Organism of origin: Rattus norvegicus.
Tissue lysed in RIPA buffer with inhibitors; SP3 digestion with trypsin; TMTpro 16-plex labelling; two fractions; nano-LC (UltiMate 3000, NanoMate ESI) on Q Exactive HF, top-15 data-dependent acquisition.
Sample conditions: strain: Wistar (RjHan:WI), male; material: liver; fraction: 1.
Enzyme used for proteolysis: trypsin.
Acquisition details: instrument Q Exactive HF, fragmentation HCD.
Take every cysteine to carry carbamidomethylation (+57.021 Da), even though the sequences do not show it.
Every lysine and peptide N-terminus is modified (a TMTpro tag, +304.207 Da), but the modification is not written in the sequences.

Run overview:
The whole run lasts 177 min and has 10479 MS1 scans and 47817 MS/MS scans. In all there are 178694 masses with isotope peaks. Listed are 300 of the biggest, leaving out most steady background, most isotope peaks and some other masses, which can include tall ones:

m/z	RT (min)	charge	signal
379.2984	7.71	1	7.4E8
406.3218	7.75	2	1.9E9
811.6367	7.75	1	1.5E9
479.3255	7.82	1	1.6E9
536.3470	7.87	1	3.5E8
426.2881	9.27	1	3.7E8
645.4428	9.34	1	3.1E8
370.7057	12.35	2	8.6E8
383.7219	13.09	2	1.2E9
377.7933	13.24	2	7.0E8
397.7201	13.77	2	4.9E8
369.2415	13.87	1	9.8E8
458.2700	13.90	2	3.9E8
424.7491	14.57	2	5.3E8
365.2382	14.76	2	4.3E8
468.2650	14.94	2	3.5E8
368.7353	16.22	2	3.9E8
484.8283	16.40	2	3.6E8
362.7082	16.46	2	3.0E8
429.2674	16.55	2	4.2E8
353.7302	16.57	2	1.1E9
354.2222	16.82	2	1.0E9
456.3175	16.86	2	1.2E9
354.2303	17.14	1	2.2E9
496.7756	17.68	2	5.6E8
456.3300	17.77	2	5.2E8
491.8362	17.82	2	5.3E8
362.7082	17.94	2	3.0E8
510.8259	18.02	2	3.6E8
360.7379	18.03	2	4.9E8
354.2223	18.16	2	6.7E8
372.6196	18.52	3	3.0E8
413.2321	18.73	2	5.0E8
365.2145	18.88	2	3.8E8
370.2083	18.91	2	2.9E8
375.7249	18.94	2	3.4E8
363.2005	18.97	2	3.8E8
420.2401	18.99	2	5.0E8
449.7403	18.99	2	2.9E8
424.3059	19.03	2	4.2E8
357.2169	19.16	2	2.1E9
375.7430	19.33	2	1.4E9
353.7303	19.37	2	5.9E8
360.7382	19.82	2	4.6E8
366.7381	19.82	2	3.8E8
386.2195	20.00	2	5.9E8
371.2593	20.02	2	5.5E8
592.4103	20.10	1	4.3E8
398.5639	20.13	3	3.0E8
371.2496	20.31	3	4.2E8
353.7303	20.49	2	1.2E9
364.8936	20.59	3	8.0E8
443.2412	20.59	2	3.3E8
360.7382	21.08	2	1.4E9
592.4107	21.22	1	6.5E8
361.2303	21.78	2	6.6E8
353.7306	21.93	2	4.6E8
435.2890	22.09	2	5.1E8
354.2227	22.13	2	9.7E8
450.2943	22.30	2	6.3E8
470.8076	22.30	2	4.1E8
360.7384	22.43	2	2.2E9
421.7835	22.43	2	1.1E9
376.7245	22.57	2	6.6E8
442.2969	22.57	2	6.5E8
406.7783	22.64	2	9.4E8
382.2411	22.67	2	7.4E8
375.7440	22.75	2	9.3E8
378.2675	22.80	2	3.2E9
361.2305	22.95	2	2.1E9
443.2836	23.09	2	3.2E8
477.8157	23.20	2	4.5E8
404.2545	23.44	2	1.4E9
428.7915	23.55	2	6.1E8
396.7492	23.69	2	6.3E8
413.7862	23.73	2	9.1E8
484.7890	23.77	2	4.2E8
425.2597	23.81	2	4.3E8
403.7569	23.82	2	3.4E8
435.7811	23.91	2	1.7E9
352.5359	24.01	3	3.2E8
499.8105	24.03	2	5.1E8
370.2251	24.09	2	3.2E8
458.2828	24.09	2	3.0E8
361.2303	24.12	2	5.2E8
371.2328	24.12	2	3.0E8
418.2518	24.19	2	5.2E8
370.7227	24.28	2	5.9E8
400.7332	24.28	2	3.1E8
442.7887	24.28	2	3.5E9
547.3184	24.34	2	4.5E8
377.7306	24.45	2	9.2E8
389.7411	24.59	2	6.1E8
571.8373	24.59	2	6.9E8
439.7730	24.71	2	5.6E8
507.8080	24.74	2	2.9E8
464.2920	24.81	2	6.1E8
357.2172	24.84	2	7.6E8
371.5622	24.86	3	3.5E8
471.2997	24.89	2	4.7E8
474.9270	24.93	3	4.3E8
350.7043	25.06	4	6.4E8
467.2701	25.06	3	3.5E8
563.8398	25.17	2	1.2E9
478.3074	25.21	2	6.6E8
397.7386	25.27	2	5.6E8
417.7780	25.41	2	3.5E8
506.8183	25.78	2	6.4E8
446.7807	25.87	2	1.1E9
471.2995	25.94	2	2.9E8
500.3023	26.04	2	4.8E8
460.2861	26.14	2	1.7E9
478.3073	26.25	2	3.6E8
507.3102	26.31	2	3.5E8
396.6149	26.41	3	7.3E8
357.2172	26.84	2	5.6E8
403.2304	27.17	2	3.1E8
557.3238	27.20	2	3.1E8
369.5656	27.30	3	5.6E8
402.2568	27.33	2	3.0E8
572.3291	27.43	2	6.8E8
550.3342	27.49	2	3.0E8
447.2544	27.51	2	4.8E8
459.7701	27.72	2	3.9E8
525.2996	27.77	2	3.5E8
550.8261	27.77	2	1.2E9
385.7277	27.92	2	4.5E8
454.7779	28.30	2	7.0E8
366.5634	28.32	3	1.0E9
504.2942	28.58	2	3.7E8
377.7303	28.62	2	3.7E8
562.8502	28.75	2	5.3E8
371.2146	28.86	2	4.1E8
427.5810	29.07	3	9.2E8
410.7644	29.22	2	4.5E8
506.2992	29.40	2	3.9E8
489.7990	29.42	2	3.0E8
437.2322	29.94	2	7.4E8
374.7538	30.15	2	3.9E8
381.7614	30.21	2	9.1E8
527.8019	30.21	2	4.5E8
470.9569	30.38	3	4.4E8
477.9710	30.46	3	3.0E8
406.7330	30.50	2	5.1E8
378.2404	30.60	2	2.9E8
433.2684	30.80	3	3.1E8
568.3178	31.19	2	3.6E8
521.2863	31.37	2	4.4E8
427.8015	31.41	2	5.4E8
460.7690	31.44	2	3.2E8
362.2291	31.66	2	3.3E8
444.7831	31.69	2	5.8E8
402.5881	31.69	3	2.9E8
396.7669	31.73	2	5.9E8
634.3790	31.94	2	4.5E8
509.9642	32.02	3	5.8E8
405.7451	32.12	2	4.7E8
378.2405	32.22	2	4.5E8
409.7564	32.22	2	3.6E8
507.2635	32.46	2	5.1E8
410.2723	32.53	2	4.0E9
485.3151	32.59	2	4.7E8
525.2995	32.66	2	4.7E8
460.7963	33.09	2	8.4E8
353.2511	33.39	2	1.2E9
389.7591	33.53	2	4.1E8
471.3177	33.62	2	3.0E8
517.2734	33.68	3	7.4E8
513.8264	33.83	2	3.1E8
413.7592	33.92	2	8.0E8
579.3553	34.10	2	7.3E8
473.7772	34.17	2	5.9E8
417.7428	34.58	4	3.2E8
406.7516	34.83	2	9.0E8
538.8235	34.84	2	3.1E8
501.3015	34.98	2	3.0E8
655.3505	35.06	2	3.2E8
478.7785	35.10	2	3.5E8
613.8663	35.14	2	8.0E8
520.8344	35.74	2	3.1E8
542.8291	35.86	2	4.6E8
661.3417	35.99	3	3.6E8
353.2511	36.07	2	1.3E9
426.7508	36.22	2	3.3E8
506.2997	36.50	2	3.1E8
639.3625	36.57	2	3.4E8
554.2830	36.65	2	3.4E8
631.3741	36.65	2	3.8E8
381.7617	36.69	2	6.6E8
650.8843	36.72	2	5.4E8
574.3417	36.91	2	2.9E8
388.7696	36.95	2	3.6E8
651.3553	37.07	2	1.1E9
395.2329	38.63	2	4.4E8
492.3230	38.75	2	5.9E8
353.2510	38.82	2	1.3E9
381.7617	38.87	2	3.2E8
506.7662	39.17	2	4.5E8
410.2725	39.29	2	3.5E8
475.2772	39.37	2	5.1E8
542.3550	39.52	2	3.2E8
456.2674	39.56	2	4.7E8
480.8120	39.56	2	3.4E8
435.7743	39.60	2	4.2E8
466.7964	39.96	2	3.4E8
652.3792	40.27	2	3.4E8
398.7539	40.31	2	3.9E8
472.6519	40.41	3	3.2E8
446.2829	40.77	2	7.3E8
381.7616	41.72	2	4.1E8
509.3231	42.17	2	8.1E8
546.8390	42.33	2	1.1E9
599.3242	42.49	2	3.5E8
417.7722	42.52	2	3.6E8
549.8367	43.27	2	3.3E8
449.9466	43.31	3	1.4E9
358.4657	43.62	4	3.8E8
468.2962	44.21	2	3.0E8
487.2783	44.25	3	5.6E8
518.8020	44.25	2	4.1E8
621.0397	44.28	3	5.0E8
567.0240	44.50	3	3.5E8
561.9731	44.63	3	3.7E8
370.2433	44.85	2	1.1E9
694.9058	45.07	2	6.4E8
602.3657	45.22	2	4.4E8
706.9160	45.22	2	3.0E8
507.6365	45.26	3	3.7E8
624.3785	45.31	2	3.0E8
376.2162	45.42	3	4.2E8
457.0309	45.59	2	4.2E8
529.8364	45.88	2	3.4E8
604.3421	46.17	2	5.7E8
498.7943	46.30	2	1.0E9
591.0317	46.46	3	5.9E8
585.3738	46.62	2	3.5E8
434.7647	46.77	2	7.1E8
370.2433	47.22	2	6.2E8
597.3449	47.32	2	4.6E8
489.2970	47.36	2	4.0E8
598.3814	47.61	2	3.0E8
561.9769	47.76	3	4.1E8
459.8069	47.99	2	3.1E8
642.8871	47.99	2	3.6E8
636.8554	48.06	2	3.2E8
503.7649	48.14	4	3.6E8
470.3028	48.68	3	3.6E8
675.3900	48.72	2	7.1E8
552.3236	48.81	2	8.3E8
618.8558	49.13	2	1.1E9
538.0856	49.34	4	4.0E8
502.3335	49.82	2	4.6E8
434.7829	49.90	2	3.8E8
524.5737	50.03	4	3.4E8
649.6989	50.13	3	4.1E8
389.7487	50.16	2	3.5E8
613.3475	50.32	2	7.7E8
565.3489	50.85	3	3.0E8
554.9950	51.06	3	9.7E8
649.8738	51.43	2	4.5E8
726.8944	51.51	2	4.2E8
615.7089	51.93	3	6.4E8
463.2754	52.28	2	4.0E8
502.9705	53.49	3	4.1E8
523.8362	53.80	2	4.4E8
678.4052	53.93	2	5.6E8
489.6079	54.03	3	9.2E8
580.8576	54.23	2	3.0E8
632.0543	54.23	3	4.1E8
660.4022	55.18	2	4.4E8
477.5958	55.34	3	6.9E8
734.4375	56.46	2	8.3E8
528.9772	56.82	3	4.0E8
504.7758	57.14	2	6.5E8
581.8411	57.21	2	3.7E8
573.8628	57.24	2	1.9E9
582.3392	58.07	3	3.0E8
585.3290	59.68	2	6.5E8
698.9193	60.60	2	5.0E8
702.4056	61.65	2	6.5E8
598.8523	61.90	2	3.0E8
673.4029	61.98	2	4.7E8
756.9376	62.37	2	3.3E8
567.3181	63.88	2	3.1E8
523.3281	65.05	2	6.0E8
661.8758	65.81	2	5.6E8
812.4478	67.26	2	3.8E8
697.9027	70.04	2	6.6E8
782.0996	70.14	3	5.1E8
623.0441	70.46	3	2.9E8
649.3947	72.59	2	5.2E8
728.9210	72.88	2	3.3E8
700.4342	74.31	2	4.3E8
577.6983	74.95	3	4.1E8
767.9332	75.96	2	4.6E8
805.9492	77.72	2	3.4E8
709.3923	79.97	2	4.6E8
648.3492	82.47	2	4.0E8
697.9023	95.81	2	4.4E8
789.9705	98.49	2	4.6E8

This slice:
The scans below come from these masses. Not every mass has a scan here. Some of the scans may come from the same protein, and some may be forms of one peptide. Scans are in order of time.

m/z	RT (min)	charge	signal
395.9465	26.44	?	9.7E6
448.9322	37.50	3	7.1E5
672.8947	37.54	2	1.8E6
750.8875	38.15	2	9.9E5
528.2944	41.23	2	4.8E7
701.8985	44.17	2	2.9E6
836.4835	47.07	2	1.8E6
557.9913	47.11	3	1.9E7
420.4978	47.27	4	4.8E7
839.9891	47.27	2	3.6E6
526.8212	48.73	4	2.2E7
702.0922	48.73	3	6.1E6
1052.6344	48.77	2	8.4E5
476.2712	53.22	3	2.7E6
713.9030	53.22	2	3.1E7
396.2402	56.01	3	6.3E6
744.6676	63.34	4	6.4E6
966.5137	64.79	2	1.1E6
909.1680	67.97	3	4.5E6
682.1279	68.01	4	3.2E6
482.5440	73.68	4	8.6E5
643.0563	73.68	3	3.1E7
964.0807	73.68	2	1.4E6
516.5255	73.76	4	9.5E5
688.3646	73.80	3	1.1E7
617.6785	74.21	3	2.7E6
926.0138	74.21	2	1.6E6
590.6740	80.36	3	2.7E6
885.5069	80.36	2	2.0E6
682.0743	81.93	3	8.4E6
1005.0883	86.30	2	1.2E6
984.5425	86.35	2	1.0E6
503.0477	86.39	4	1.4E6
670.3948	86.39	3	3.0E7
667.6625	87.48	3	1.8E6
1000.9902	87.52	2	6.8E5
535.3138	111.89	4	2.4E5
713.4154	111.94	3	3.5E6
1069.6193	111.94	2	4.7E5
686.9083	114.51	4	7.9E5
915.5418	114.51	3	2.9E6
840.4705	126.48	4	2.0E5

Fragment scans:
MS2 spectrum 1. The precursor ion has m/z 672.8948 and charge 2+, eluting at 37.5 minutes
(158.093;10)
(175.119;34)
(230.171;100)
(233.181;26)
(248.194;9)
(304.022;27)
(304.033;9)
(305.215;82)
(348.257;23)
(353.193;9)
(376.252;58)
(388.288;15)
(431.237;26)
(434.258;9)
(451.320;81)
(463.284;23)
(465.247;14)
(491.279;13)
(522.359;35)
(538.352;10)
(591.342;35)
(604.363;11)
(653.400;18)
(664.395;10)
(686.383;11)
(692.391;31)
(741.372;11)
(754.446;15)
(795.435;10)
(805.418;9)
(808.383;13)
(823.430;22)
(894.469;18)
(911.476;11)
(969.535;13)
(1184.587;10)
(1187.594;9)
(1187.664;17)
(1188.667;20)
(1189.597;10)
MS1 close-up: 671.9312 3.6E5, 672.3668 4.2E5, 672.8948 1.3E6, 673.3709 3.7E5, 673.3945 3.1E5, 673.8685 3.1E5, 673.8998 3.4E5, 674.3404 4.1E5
Marked peaks: y1 at 451.320 | y2 at 522.359 | y3 at 653.400 | y4 at 754.446 | y6 at 969.535 | b1 at 376.252 | b2 at 463.284 | b3 at 591.342 | b4 at 692.391 | b5 at 823.430 | b6 at 894.469 | b5-18 at 805.418 | a1 at 348.257 | a4 at 664.395 | a5 at 795.435 | intact tag at 305.215
Best candidate: ASQTMAK [0.99]
Protein: NADH-ubiquinone oxidoreductase 75 kDa subunit, mitochondrial (Ndufs1, Q66HF1)

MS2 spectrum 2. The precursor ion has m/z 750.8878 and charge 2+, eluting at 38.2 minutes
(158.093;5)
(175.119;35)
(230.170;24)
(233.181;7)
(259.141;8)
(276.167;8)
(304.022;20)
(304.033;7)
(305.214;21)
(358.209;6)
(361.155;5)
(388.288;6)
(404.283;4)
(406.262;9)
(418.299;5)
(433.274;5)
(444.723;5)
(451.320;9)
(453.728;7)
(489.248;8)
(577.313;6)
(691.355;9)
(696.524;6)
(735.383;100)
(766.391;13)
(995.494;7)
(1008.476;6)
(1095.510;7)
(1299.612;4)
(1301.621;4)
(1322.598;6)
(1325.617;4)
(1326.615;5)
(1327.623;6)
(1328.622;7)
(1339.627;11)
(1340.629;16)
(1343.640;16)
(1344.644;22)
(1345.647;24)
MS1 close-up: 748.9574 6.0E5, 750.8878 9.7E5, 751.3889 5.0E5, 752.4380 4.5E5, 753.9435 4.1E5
Marked peaks: y1 at 175.119 | y2 at 276.167 | y5 at 577.313 | y7 at 735.383 | y10 at 1008.476 | y11 at 1095.510 | b1 at 406.262 | b5 at 766.391 | b8 at 995.494 | y1-17 at 158.093 | y2-17 at 259.141 | y3-17 at 358.209 | y4-17 at 489.248 | int GTAM at 361.155 | intact tag at 305.214
Best candidate: TSTGDGTAMVTR [0.99]
Protein: Succinate dehydrogenase [ubiquinone] flavoprotein subunit, mitochondrial (Sdha, Q920L2)

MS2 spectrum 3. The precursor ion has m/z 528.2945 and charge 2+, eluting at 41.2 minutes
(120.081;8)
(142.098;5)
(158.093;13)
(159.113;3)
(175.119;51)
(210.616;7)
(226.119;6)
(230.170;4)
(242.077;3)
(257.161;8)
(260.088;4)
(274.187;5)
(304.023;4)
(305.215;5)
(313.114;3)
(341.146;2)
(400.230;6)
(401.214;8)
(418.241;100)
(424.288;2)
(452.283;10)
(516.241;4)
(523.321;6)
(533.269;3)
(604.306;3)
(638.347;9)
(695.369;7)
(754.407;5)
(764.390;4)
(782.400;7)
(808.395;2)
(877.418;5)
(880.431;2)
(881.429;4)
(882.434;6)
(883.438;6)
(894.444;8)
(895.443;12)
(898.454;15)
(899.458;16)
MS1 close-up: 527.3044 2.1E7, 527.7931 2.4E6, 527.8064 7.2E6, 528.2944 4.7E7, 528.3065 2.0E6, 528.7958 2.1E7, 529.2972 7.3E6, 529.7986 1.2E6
Marked peaks: y1 at 175.119 | y2 at 274.187 | y4 at 418.241 | y5 at 533.269 | y6 at 604.306 | b1 at 452.283 | b2 at 523.321 | b3 at 638.347 | b4 at 695.369 | b5 at 782.400 | y1-17 at 158.093 | y2-17 at 257.161 | y4-18 at 400.230 | y4-17 at 401.214 | y5-17 at 516.241 | b5-18 at 764.390 | a1 at 424.288 | a5 at 754.407 | int DGS-18 at 242.077 | int DGS at 260.088 | immonium F at 120.081 | intact tag at 305.215
Best candidate: FADGSVR [0.99]
Protein: Succinate dehydrogenase [ubiquinone] flavoprotein subunit, mitochondrial (Sdha, Q920L2)

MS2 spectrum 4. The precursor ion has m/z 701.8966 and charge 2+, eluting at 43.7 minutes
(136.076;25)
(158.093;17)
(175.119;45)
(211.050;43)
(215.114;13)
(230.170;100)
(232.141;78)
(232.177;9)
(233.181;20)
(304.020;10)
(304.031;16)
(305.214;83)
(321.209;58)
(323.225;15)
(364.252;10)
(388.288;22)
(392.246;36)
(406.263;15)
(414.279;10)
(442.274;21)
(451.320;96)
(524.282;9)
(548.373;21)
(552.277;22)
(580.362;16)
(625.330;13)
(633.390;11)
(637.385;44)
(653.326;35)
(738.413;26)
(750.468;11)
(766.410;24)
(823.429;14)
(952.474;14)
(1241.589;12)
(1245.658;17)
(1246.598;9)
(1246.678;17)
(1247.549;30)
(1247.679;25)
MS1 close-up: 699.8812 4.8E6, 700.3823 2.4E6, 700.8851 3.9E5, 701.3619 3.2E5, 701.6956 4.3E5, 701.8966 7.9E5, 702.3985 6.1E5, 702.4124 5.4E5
Marked peaks: y1 at 451.320 | y2 at 580.362 | y3 at 637.385 | y4 at 750.468 | b1 at 392.246 | b2 at 552.277 | b3 at 653.326 | b4 at 766.410 | b5 at 823.429 | b6 at 952.474 | a1 at 364.252 | a2 at 524.282 | a3 at 625.330 | a4 at 738.413 | intact tag at 305.214
Best candidate: SCTLGEK [0.99]
Protein: Fatty acid-binding protein 5 (Fabp5, P55053)

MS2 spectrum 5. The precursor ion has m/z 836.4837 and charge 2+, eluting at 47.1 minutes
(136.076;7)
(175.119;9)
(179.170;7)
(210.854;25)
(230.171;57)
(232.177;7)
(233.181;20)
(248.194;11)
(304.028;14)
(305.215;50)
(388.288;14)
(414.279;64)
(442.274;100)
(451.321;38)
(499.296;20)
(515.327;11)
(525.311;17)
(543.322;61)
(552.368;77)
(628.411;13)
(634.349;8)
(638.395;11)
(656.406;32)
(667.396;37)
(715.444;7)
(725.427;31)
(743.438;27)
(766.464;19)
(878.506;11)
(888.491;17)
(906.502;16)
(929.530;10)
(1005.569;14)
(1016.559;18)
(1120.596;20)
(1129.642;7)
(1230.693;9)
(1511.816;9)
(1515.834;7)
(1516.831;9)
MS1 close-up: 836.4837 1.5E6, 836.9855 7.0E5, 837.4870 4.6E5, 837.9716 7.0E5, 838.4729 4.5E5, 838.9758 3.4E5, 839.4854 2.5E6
Marked peaks: y1 at 451.321 | y2 at 552.368 | y3 at 667.396 | y4 at 766.464 | y5 at 929.530 | y6 at 1016.559 | y7 at 1129.642 | y8 at 1230.693 | b1 at 442.274 | b2 at 543.322 | b3 at 656.406 | b4 at 743.438 | b5 at 906.502 | b6 at 1005.569 | b7 at 1120.596 | b2-18 at 525.311 | b3-18 at 638.395 | b4-18 at 725.427 | b5-18 at 888.491 | a1 at 414.279 | a2 at 515.327 | a3 at 628.411 | a4 at 715.444 | a5 at 878.506 | immonium Y at 136.076 | intact tag at 305.215
Best candidate: HTLSYVDTK [0.99]
Protein: Succinate dehydrogenase [ubiquinone] flavoprotein subunit, mitochondrial (Sdha, Q920L2)

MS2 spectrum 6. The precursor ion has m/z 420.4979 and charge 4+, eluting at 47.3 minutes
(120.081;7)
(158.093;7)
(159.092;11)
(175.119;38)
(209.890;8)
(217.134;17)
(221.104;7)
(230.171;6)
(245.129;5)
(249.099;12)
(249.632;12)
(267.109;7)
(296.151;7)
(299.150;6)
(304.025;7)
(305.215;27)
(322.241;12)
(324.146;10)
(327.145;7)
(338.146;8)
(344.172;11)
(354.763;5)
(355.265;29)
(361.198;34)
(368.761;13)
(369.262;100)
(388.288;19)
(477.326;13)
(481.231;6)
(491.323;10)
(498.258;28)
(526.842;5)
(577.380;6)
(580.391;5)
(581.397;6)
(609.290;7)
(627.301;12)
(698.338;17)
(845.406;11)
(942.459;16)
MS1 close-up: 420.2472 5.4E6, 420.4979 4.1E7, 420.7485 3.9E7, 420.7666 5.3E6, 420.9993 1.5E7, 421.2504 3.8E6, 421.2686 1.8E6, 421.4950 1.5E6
Marked peaks: y1 at 175.119 | y2 at 361.198 | y3 at 498.258 | y3^2 at 249.632 | y4 at 627.301 | y5 at 698.338 | y6 at 845.406 | y7 at 942.459 | b1^2 at 369.262 | b3^2 at 491.323 | b4^2 at 526.842 | y1-17 at 158.093 | y2-17 at 344.172 | y3-17 at 481.231 | y4-18 at 609.290 | int PF-28 at 217.134 | int PF at 245.129 | int EH-18 at 249.099 | int EH at 267.109 | int HW-28 at 296.151 | int HW at 324.146 | int AEH at 338.146 | immonium F at 120.081 | immonium W at 159.092 | intact tag at 305.215
Best candidate: KPFAEHWR [0.99]
Protein: Succinate dehydrogenase [ubiquinone] flavoprotein subunit, mitochondrial (Sdha, Q920L2)

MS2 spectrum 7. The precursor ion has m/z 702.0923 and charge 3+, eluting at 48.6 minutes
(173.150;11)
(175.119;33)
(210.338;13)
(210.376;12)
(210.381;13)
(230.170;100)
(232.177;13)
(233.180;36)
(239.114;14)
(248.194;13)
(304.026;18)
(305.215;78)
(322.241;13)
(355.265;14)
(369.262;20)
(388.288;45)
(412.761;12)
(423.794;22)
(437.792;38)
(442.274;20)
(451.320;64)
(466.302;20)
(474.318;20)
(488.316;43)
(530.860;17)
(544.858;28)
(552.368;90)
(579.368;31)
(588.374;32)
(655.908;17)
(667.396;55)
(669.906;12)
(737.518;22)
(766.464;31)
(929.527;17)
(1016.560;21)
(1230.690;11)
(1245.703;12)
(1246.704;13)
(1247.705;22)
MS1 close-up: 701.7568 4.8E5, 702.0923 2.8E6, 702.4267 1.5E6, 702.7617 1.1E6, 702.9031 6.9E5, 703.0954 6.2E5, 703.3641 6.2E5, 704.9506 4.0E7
Against scan 5, the neutral mass is about 432.30 Da heavier. The peaks in common include that scan's y1, y2, y3, y4, y5, y6 and y8.
Marked peaks: y1 at 451.320 | y2 at 552.368 | y3 at 667.396 | y4 at 766.464 | y5 at 929.527 | y6 at 1016.560 | y8 at 1230.690 | b1 at 737.518 | b1^2 at 369.262 | b2^2 at 437.792 | b3^2 at 488.316 | b4^2 at 544.858 | b5^2 at 588.374 | b6^2 at 669.906 | b5-18^2 at 579.368 | int HT at 239.114 | intact tag at 305.215
Best candidate: KHTLSYVDTK [0.99]
Protein: Succinate dehydrogenase [ubiquinone] flavoprotein subunit, mitochondrial (Sdha, Q920L2)

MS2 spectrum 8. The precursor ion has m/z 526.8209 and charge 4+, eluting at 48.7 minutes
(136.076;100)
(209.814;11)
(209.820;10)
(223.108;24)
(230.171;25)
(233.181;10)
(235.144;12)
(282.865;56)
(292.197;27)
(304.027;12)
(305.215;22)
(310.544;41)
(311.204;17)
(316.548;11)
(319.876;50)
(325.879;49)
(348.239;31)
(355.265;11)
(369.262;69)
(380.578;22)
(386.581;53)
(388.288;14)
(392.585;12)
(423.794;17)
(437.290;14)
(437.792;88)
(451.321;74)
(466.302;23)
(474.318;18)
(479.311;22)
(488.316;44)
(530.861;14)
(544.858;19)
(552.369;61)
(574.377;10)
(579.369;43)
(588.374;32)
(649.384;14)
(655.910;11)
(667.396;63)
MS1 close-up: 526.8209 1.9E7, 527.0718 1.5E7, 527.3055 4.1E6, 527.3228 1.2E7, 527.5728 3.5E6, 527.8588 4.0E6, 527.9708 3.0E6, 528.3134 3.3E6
Same neutral mass as scan 7, at another charge and at about the same time. Shared peaks include that scan's b1^2, b2^2, b3^2, b4^2, b5^2, y1, y2 and y3.
Marked peaks: y1 at 451.321 | y2 at 552.369 | y3 at 667.396 | b1^2 at 369.262 | b2^2 at 437.792 | b2^3 at 292.197 | b3^2 at 488.316 | b3^3 at 325.879 | b4^2 at 544.858 | b5^2 at 588.374 | b5^3 at 392.585 | y3-18 at 649.384 | b3-18^2 at 479.311 | b5-18^2 at 579.369 | immonium Y at 136.076 | intact tag at 305.215
Best candidate: KHTLSYVDTK [0.99]
Protein: Succinate dehydrogenase [ubiquinone] flavoprotein subunit, mitochondrial (Sdha, Q920L2)

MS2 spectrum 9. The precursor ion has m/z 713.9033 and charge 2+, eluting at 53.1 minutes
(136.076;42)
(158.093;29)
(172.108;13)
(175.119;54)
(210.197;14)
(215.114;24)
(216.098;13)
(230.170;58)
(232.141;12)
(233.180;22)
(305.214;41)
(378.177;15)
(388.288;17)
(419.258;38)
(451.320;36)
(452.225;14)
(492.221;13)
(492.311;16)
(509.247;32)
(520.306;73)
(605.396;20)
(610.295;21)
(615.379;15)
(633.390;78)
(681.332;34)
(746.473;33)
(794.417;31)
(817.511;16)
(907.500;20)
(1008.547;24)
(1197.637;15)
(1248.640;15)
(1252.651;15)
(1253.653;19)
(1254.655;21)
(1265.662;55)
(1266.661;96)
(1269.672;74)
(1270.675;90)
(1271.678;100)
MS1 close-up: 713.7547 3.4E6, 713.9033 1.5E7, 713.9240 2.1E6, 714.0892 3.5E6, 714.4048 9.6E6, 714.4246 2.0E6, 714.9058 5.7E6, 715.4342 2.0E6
Marked peaks: y1 at 175.119 | y2 at 232.141 | y4 at 452.225 | y5 at 509.247 | y6 at 610.295 | y7 at 681.332 | y8 at 794.417 | y9 at 907.500 | y10 at 1008.547 | b1 at 419.258 | b2 at 520.306 | b3 at 633.390 | b4 at 746.473 | b5 at 817.511 | y1-17 at 158.093 | y2-17 at 215.114 | y3-17 at 378.177 | y5-17 at 492.221 | b3-18 at 615.379 | a2 at 492.311 | a3 at 605.396 | int TGG at 216.098 | immonium Y at 136.076 | intact tag at 305.214
Best candidate: NTIIATGGYGR [0.99]
Protein: Succinate dehydrogenase [ubiquinone] flavoprotein subunit, mitochondrial (Sdha, Q920L2)

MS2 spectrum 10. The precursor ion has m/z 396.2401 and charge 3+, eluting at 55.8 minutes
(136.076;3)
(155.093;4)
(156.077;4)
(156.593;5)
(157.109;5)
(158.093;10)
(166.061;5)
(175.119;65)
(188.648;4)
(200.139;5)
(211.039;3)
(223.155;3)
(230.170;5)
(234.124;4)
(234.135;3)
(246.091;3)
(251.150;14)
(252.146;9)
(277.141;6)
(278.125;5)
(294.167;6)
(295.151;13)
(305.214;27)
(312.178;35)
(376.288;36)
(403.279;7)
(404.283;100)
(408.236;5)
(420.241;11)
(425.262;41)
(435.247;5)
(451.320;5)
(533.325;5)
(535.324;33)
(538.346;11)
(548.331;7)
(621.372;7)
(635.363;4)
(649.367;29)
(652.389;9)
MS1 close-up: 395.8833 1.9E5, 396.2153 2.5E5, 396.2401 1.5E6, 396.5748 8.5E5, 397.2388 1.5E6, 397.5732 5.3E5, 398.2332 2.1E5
Marked peaks: y1 at 175.119 | y2 at 312.178 | y2^2 at 156.593 | y3 at 425.262 | y4 at 538.346 | y5 at 652.389 | b1 at 404.283 | b2 at 535.324 | b3 at 649.367 | y1-18 at 157.109 | y1-17 at 158.093 | y2-18 at 294.167 | y2-17 at 295.151 | y3-17 at 408.236 | y5-17 at 635.363 | a1 at 376.288 | a3 at 621.372 | int LH-28 at 223.155 | int MN at 246.091 | int LH at 251.150 | intact tag at 305.214
Best candidate: VMNILHR [0.99]
Protein: NADH-ubiquinone oxidoreductase 75 kDa subunit, mitochondrial (Ndufs1, Q66HF1)

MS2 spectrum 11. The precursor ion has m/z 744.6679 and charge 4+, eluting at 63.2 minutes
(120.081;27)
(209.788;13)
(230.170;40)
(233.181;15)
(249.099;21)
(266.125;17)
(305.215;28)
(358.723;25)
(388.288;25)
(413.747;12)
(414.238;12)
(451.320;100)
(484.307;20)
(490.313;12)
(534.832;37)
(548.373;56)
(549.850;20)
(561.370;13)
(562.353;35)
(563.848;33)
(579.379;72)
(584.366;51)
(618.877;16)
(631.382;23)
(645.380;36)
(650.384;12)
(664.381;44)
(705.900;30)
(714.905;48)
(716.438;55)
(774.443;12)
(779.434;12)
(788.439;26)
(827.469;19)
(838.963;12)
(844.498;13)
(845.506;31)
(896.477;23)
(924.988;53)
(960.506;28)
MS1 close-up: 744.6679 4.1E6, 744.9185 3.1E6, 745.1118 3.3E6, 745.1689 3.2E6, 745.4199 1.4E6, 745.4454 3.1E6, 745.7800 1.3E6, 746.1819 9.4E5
Marked peaks: y1 at 451.320 | y2 at 579.379 | y3 at 716.438 | y3^2 at 358.723 | y4 at 844.498 | b3^2 at 484.307 | b4^2 at 534.832 | b5^2 at 584.366 | b6^2 at 664.381 | b7^2 at 714.905 | b8^2 at 788.439 | b9^2 at 838.963 | b10^2 at 896.477 | b11^2 at 924.988 | b12^2 at 960.506 | y2-18 at 561.370 | y2-17 at 562.353 | y4-17 at 827.469 | y4-17^2 at 414.238 | b7-18^2 at 705.900 | b8-18^2 at 779.434 | int QH at 266.125 | immonium F at 120.081 | intact tag at 305.215
Best candidate: KTETVCTFTDGALVQHQK [0.99]
Protein: Fatty acid-binding protein 5 (Fabp5, P55053)

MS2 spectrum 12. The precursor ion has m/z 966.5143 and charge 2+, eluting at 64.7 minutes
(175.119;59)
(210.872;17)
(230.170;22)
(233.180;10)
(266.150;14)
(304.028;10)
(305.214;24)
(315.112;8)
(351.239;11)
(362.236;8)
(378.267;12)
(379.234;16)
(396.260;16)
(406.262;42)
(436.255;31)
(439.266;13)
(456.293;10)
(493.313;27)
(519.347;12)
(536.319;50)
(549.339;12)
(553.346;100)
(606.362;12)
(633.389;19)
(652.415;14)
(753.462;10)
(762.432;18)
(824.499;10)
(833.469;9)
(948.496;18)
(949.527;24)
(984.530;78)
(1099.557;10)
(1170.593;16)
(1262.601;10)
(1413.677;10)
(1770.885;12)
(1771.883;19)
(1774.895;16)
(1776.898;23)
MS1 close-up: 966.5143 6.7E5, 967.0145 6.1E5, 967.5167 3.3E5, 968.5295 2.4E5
Marked peaks: y1 at 175.119 | y4 at 456.293 | y5 at 553.346 | y6 at 652.415 | y7 at 753.462 | y8 at 824.499 | y9 at 984.530 | y10 at 1099.557 | y11 at 1170.593 | y13 at 1413.677 | b1 at 406.262 | b2 at 519.347 | b3 at 633.389 | b4 at 762.432 | b5 at 833.469 | b6 at 948.496 | y4-17 at 439.266 | y5-17 at 536.319 | b9-18 at 1262.601 | a1 at 378.267 | int PPA at 266.150 | int PPAI at 379.234 | intact tag at 305.214
Best candidate: TLNEADCATVPPAIR [0.99]
Protein: Succinate dehydrogenase [ubiquinone] flavoprotein subunit, mitochondrial (Sdha, Q920L2)

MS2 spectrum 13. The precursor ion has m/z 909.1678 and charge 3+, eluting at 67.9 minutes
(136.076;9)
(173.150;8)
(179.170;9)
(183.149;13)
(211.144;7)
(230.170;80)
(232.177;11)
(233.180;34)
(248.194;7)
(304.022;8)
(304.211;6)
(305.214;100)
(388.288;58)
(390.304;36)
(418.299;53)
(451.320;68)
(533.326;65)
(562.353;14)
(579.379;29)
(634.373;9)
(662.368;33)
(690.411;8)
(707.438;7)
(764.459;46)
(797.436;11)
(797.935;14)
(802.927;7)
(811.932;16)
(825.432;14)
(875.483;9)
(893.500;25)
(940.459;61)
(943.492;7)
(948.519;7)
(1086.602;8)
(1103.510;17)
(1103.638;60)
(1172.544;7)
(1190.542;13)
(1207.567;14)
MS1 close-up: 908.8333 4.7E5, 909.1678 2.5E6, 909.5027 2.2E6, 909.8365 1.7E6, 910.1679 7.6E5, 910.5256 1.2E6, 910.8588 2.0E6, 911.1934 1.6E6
Marked peaks: y1 at 451.320 | y2 at 579.379 | y3 at 707.438 | y4 at 764.459 | y5 at 893.500 | y7 at 1103.638 | b1 at 418.299 | b2 at 533.326 | b3 at 662.368 | b4 at 825.432 | b5 at 940.459 | b8^2 at 811.932 | y2-17 at 562.353 | y3-17 at 690.411 | y5-18 at 875.483 | b7-18 at 1172.544 | b8-18^2 at 802.927 | a1 at 390.304 | a3 at 634.373 | a4 at 797.436 | int PI-28 at 183.149 | int PI at 211.144 | immonium Y at 136.076 | intact tag at 305.214
Best candidate: IDEYDYSKPIEGQQK [0.99]
Protein: Succinate dehydrogenase [ubiquinone] flavoprotein subunit, mitochondrial (Sdha, Q920L2)

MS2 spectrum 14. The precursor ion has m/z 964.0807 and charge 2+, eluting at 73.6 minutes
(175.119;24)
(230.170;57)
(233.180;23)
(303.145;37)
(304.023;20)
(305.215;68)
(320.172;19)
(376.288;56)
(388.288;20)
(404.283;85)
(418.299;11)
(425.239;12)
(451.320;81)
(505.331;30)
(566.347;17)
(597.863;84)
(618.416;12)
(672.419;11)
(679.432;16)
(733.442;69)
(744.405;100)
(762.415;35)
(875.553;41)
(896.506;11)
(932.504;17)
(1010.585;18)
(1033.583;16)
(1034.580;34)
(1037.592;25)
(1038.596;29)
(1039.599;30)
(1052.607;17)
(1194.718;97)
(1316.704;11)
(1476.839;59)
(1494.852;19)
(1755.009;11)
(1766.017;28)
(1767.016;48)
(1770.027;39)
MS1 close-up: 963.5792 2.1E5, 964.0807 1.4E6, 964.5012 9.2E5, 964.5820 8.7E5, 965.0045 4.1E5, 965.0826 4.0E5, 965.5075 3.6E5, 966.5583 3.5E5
Marked peaks: y1 at 451.320 | y2 at 566.347 | y3 at 679.432 | y5 at 875.553 | y7 at 1194.718 | y7^2 at 597.863 | b1 at 404.283 | b2 at 505.331 | b3 at 618.416 | b4 at 733.442 | b5 at 896.506 | b6 at 1052.607 | b10 at 1476.839 | a1 at 376.288 | int YR at 320.172 | int PVID at 425.239 | intact tag at 305.215
Best candidate: VTLDYRPVIDK [0.99]
Protein: Succinate dehydrogenase [ubiquinone] flavoprotein subunit, mitochondrial (Sdha, Q920L2)

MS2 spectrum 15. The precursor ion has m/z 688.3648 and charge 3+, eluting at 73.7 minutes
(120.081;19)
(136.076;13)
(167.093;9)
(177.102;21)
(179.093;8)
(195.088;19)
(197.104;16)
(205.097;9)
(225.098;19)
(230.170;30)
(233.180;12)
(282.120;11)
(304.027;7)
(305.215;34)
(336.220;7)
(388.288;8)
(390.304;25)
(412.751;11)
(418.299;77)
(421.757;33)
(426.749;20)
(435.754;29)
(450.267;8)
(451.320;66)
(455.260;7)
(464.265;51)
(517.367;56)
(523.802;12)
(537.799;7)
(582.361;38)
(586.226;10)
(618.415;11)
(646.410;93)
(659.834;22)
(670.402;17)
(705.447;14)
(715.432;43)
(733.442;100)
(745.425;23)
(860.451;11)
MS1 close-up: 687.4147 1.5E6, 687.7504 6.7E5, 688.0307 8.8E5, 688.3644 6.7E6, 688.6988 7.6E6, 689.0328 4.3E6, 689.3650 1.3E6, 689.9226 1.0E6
Marked peaks: y1 at 451.320 | y2 at 582.361 | y3 at 745.425 | y4 at 860.451 | b1 at 418.299 | b2 at 517.367 | b3 at 646.410 | b4 at 733.442 | b5^2 at 435.754 | b6^2 at 464.265 | b7^2 at 537.799 | b9^2 at 659.834 | b4-18 at 715.432 | b5-18^2 at 426.749 | b6-18^2 at 455.260 | a1 at 390.304 | a3 at 618.415 | a4 at 705.447 | int HG-28 at 167.093 | int GF-28 at 177.102 | int HG at 195.088 | int SH-28 at 197.104 | int GF at 205.097 | int SH at 225.098 | int SHG at 282.120 | immonium F at 120.081 | immonium Y at 136.076 | intact tag at 305.215
Best candidate: LVESHGFEDYMK [0.99]
Protein: Fatty acid-binding protein 5 (Fabp5, P55053)

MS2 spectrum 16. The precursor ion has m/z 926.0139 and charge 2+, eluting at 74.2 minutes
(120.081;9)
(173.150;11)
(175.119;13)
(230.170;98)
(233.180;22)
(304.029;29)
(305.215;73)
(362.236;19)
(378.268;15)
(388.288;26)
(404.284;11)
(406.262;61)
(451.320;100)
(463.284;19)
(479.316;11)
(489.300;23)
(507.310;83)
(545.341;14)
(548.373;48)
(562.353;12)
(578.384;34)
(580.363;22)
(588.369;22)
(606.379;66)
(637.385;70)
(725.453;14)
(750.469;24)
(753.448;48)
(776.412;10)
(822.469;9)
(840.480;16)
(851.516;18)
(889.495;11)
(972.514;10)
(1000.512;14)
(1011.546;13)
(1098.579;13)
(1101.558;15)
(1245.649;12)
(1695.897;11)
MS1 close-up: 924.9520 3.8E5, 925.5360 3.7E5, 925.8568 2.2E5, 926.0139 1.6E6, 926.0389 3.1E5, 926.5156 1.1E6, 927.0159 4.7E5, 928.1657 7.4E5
Compared with scan 4, the neutral mass is about 448.23 Da heavier. The peaks in common include that scan's y1, y2, y3 and y4. Moved by the same mass: scan 4's b1 to 840.480 (b5 here), b2 to 1000.512 (b6 here), b3 to 1101.558 (b7 here).
Marked peaks: y1 at 451.320 | y2 at 580.363 | y3 at 637.385 | y4 at 750.469 | y5 at 851.516 | y6 at 1011.546 | y7 at 1098.579 | y8 at 1245.649 | b1 at 406.262 | b2 at 507.310 | b3 at 606.379 | b4 at 753.448 | b5 at 840.480 | b6 at 1000.512 | b7 at 1101.558 | y2-18 at 562.353 | b2-18 at 489.300 | b3-18 at 588.369 | b5-18 at 822.469 | a1 at 378.268 | a2 at 479.316 | a3 at 578.384 | a4 at 725.453 | a6 at 972.514 | immonium F at 120.081 | intact tag at 305.215
Best candidate: TTVFSCTLGEK [0.99]
Protein: Fatty acid-binding protein 5 (Fabp5, P55053)

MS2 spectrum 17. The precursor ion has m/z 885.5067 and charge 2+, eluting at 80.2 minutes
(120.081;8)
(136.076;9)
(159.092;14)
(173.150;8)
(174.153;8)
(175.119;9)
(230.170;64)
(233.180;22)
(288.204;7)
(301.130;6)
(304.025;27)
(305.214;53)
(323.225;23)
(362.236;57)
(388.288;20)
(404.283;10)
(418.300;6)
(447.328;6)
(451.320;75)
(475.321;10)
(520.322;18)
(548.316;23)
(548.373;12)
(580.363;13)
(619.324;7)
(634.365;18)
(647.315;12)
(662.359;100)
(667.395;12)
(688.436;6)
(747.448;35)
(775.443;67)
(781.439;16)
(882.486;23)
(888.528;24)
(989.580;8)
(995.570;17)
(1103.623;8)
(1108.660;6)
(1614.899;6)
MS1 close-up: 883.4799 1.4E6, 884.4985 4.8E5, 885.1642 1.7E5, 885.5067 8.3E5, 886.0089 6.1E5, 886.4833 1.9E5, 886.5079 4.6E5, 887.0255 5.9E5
Marked peaks: y1 at 451.320 | y2 at 580.363 | y3 at 667.395 | y4 at 781.439 | y5 at 882.486 | y6 at 995.570 | y7 at 1108.660 | b1 at 362.236 | b2 at 548.316 | b3 at 662.359 | b4 at 775.443 | b5 at 888.528 | b6 at 989.580 | b7 at 1103.623 | a2 at 520.322 | a3 at 634.365 | a4 at 747.448 | int WN at 301.130 | immonium W at 159.092 | intact tag at 305.214
Best candidate: GWNILTNSEK [0.99]
Protein: NADH-ubiquinone oxidoreductase 75 kDa subunit, mitochondrial (Ndufs1, Q66HF1)

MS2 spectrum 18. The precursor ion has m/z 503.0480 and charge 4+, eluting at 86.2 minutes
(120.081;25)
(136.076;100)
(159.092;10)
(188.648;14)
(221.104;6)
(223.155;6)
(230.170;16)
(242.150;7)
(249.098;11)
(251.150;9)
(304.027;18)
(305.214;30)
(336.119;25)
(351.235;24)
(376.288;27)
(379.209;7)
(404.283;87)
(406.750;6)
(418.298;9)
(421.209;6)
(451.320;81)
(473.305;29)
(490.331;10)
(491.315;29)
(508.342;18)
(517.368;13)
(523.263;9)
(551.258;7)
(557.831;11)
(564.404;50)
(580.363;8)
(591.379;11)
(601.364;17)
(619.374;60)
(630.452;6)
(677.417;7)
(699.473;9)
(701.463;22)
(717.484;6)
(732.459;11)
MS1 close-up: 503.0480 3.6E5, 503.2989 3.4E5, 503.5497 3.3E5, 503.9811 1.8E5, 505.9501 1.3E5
Marked peaks: y1 at 451.320 | y2 at 564.404 | y3 at 701.463 | y3^2 at 351.235 | y7^2 at 557.831 | b1 at 404.283 | b2 at 491.315 | b3 at 619.374 | b4 at 732.459 | y4-17^2 at 406.750 | b2-18 at 473.305 | b3-18 at 601.364 | a1 at 376.288 | a3 at 591.379 | int HL-28 at 223.155 | int QL at 242.150 | int HL at 251.150 | int YGD at 336.119 | int LQH at 379.209 | immonium Y at 136.076 | intact tag at 305.214
Best candidate: VSQLYGDLQHLK [0.99]
Protein: Succinate dehydrogenase [ubiquinone] flavoprotein subunit, mitochondrial (Sdha, Q920L2)

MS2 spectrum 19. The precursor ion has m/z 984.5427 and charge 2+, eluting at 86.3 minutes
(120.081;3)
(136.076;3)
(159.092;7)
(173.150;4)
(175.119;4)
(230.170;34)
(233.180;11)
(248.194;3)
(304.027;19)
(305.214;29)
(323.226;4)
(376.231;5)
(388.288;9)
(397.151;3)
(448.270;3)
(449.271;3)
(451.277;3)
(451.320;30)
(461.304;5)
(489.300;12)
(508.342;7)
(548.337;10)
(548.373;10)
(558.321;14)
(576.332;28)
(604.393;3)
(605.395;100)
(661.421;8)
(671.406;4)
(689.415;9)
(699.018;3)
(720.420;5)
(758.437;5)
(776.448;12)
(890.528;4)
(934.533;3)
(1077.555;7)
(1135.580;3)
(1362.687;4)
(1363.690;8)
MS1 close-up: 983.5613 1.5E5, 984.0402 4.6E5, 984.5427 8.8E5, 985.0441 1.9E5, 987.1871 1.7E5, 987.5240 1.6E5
Marked peaks: y1 at 451.320 | y2 at 508.342 | y3 at 605.395 | y4 at 720.420 | y6 at 890.528 | b2 at 489.300 | b3 at 576.332 | b4 at 689.415 | b5 at 776.448 | b7 at 1077.555 | b10 at 1362.687 | b3-18 at 558.321 | b4-18 at 671.406 | b5-18 at 758.437 | a2 at 461.304 | a3 at 548.337 | a4 at 661.421 | immonium W at 159.092 | intact tag at 305.214 | b10 iso1 at 1363.690
Best candidate: PSSISWDGLDPGK via the M+1 peak [0.90]

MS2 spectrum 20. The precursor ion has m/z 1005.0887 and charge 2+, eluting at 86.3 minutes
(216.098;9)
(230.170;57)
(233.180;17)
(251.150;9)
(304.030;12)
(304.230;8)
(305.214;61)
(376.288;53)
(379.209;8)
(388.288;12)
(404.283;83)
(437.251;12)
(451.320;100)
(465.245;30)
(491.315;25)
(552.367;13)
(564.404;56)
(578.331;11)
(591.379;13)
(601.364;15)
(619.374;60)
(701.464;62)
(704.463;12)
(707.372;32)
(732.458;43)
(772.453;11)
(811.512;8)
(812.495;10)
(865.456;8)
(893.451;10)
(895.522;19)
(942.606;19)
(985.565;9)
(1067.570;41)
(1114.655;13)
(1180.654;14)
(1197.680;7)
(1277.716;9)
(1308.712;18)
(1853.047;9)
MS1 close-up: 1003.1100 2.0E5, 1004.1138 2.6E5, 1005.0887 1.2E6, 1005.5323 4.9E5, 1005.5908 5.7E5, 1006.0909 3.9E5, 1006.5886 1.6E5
The same neutral mass as scan 18, at another charge and at about the same time. Shared peaks include scan 18's b1, b2, b3, b4, y1, y2 and y3.
Marked peaks: y1 at 451.320 | y2 at 564.404 | y3 at 701.464 | y5 at 942.606 | y7 at 1114.655 | y8 at 1277.716 | b1 at 404.283 | b2 at 491.315 | b3 at 619.374 | b4 at 732.458 | b5 at 895.522 | b7 at 1067.570 | b8 at 1180.654 | b9 at 1308.712 | y4-18 at 811.512 | y4-17 at 812.495 | b3-18 at 601.364 | a1 at 376.288 | a3 at 591.379 | a4 at 704.463 | int SQ at 216.098 | int HL at 251.150 | int LQH at 379.209 | intact tag at 305.214
Best candidate: VSQLYGDLQHLK [0.99]
Protein: Succinate dehydrogenase [ubiquinone] flavoprotein subunit, mitochondrial (Sdha, Q920L2)
Probably mixed in: CIEWMGGVGYTK, charge 2, m/z 1005.03; its peaks: y2 at 552.367 | b2 at 578.331 | b3 at 707.372 | y4 at 772.453 | b4 at 893.451 | y7 at 985.565

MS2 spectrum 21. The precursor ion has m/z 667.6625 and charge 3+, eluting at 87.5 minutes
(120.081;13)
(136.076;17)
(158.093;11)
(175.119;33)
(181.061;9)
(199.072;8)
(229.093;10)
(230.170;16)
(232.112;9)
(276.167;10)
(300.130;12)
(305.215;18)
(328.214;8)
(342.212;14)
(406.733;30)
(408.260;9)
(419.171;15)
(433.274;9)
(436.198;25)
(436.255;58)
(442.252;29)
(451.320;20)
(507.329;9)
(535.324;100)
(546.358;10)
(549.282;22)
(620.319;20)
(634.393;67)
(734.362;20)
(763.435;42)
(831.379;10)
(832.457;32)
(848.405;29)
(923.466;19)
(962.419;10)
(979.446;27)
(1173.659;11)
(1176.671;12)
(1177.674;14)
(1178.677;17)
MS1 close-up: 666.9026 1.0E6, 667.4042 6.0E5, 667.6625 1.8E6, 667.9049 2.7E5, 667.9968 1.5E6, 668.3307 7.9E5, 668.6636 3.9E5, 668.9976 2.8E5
Marked peaks: y1 at 175.119 | y2 at 276.167 | y3 at 436.198 | y4 at 549.282 | y5 at 620.319 | y6 at 734.362 | y7 at 848.405 | y8 at 979.446 | b1 at 436.255 | b2 at 535.324 | b3 at 634.393 | b4 at 763.435 | b5 at 923.466 | y1-17 at 158.093 | y3-17 at 419.171 | y7-17 at 831.379 | y8-17 at 962.419 | a1 at 408.260 | a2 at 507.329 | int NN at 229.093 | int NNA at 300.130 | intact tag at 305.215
Best candidate: MVVECVMNNAICTR [0.99]
Protein: Fatty acid-binding protein 5 (Fabp5, P55053)

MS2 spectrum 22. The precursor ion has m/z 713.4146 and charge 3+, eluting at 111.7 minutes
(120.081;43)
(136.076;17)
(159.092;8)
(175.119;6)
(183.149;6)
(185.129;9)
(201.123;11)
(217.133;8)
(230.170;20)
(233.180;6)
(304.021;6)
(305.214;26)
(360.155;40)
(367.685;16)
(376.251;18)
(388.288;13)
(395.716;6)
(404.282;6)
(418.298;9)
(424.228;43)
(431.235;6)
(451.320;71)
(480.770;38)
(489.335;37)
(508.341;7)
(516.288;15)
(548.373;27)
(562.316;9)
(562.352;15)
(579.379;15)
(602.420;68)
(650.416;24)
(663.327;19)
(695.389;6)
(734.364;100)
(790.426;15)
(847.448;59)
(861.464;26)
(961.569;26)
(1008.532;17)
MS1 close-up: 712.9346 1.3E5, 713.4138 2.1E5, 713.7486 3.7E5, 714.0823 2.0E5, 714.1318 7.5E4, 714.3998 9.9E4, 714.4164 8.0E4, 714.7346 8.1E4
Marked peaks: y1 at 451.320 | y2 at 579.379 | y3 at 650.416 | b4 at 663.327 | b5 at 734.364 | b6 at 847.448 | y2-17 at 562.352 | intact tag at 305.214
Best candidate: DDGAAILAAVSSIAQK [0.90]
Protein: NADH-ubiquinone oxidoreductase 75 kDa subunit, mitochondrial (Ndufs1, Q66HF1)

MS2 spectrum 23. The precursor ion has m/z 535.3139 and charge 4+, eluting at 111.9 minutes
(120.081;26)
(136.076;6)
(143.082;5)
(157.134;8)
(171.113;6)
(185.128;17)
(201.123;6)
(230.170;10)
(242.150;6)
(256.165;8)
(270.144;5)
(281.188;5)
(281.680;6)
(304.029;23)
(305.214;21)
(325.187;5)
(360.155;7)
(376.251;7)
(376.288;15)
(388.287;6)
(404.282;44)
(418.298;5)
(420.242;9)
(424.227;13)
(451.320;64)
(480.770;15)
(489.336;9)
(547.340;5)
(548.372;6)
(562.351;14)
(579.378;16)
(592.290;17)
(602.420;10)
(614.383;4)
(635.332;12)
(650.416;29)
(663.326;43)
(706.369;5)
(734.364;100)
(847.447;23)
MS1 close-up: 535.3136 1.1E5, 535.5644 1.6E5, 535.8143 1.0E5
Same neutral mass as scan 22, in a different charge state and at about the same time. Recurring here: scan 22's b4, b5, b6, y1, y2 and y3.
Marked peaks: y1 at 451.320 | y2 at 579.378 | y3 at 650.416 | b1 at 420.242 | b3 at 592.290 | b4 at 663.326 | b5 at 734.364 | b6 at 847.447 | y2-17 at 562.351 | y2-17^2 at 281.680 | a4 at 635.332 | a5 at 706.369 | int AA at 143.082 | int AI-28 at 157.134 | int AV at 171.113 | int AI at 185.128 | int SI at 201.123 | int AAV at 242.150 | int AAI at 256.165 | intact tag at 305.214
Best candidate: DDGAAILAAVSSIAQK [0.99]
Protein: NADH-ubiquinone oxidoreductase 75 kDa subunit, mitochondrial (Ndufs1, Q66HF1)

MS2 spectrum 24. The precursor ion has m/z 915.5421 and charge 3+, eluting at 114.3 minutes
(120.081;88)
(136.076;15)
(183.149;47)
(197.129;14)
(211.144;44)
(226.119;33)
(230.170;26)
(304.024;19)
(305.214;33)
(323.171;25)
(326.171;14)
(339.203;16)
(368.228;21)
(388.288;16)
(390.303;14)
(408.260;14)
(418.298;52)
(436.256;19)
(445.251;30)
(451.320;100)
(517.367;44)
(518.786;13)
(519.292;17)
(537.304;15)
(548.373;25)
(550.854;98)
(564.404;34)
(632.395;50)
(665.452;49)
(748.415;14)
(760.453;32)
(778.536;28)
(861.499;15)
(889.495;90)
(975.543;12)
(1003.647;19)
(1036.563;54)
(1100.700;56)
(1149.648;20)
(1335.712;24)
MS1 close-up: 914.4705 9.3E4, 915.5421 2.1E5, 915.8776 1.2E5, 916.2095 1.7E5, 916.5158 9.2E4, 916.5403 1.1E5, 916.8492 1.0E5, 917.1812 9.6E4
Marked peaks: y1 at 451.320 | y2 at 564.404 | y3 at 665.452 | y4 at 778.536 | y6 at 1003.647 | y7 at 1100.700 | y7^2 at 550.854 | b1 at 418.298 | b2 at 517.367 | b3 at 632.395 | b4 at 760.453 | b5 at 889.495 | b6 at 1036.563 | b7 at 1149.648 | b9 at 1335.712 | a1 at 390.303 | a5 at 861.499 | int PL-28 at 183.149 | int VP at 197.129 | int PL at 211.144 | int PQ at 226.119 | int PPQ at 323.171 | int DPL at 326.171 | int PQL at 339.203 | int PPQL at 436.256 | int PPQLT at 537.304 | immonium F at 120.081 | intact tag at 305.214
Best candidate: LVDQEFLADPLVPPQLTIK [0.99]
Protein: NADH-ubiquinone oxidoreductase 75 kDa subunit, mitochondrial (Ndufs1, Q66HF1)

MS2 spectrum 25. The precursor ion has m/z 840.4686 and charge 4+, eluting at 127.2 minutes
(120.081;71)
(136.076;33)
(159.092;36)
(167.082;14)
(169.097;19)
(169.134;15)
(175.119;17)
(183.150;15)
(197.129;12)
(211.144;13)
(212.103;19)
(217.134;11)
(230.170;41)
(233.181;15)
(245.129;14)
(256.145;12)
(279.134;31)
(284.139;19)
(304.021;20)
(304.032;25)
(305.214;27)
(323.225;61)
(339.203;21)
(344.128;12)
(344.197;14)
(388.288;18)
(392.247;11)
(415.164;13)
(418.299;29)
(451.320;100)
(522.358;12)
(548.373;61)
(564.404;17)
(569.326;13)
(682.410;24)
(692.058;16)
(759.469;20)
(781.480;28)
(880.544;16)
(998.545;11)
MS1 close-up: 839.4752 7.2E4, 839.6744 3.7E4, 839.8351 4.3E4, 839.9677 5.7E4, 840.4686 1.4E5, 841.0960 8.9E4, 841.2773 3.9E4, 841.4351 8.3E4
Marked peaks: none made
Best candidate: no confident match

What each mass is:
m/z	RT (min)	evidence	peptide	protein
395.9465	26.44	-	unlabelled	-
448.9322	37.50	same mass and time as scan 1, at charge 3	ASQTMAK	Ndufs1
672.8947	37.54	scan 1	ASQTMAK	Ndufs1
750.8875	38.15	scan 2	TSTGDGTAMVTR	Sdha
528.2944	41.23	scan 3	FADGSVR	Sdha
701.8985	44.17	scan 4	SCTLGEK	Fabp5
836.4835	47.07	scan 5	HTLSYVDTK	Sdha
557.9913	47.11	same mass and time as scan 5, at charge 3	HTLSYVDTK	Sdha
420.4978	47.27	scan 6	KPFAEHWR	Sdha
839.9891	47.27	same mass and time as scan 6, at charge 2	KPFAEHWR	Sdha
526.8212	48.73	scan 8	KHTLSYVDTK	Sdha
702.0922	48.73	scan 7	KHTLSYVDTK	Sdha
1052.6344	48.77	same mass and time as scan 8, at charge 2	KHTLSYVDTK	Sdha
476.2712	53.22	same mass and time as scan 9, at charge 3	NTIIATGGYGR	Sdha
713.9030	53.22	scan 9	NTIIATGGYGR	Sdha
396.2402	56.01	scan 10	VMNILHR	Ndufs1
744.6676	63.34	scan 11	KTETVCTFTDGALVQHQK	Fabp5
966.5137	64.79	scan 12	TLNEADCATVPPAIR	Sdha
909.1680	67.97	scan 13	IDEYDYSKPIEGQQK	Sdha
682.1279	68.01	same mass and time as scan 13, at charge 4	IDEYDYSKPIEGQQK	Sdha
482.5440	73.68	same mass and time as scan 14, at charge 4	VTLDYRPVIDK	Sdha
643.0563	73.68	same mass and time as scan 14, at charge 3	VTLDYRPVIDK	Sdha
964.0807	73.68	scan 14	VTLDYRPVIDK	Sdha
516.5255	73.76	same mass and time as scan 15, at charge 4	LVESHGFEDYMK	Fabp5
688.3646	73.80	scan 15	LVESHGFEDYMK	Fabp5
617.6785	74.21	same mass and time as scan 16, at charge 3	TTVFSCTLGEK	Fabp5
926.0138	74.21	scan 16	TTVFSCTLGEK	Fabp5
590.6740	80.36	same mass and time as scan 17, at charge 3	GWNILTNSEK	Ndufs1
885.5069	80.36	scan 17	GWNILTNSEK	Ndufs1
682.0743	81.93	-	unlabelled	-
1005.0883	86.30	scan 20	VSQLYGDLQHLK	Sdha
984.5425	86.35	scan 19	PSSISWDGLDPGK via the M+1 peak	-
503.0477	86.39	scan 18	VSQLYGDLQHLK	Sdha
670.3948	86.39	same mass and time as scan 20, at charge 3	VSQLYGDLQHLK	Sdha
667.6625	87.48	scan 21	MVVECVMNNAICTR	Fabp5
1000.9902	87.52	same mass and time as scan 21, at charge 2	MVVECVMNNAICTR	Fabp5
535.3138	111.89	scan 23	DDGAAILAAVSSIAQK	Ndufs1
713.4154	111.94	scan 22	DDGAAILAAVSSIAQK	Ndufs1
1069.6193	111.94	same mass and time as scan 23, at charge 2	DDGAAILAAVSSIAQK	Ndufs1
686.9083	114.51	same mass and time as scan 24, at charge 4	LVDQEFLADPLVPPQLTIK	Ndufs1
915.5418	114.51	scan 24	LVDQEFLADPLVPPQLTIK	Ndufs1
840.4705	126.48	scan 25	unlabelled	-

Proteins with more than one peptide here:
- Scans 1, 10, 17, 22, 23 and 24: 5 peptides of NADH-ubiquinone oxidoreductase 75 kDa subunit, mitochondrial (Ndufs1, Q66HF1). These scans cover residues 99-108, 484-499, 512-518, 674-692 and 703-709 of its 727 residues.
- Scans 2, 3, 5, 6, 7, 8, 9, 12, 13, 14, 18 and 20: 10 peptides of Succinate dehydrogenase [ubiquinone] flavoprotein subunit, mitochondrial (Sdha, Q920L2). These scans cover residues 243-253, 263-274, 493-499, 531-542, 593-625 and 629-654 of its 656 residues.
- Scans 4, 11, 15, 16 and 21: 5 peptides of Fatty acid-binding protein 5 (Fabp5, P55053). These scans cover residues 13-24, 62-72, 82-99 and 116-129 of its 135 residues.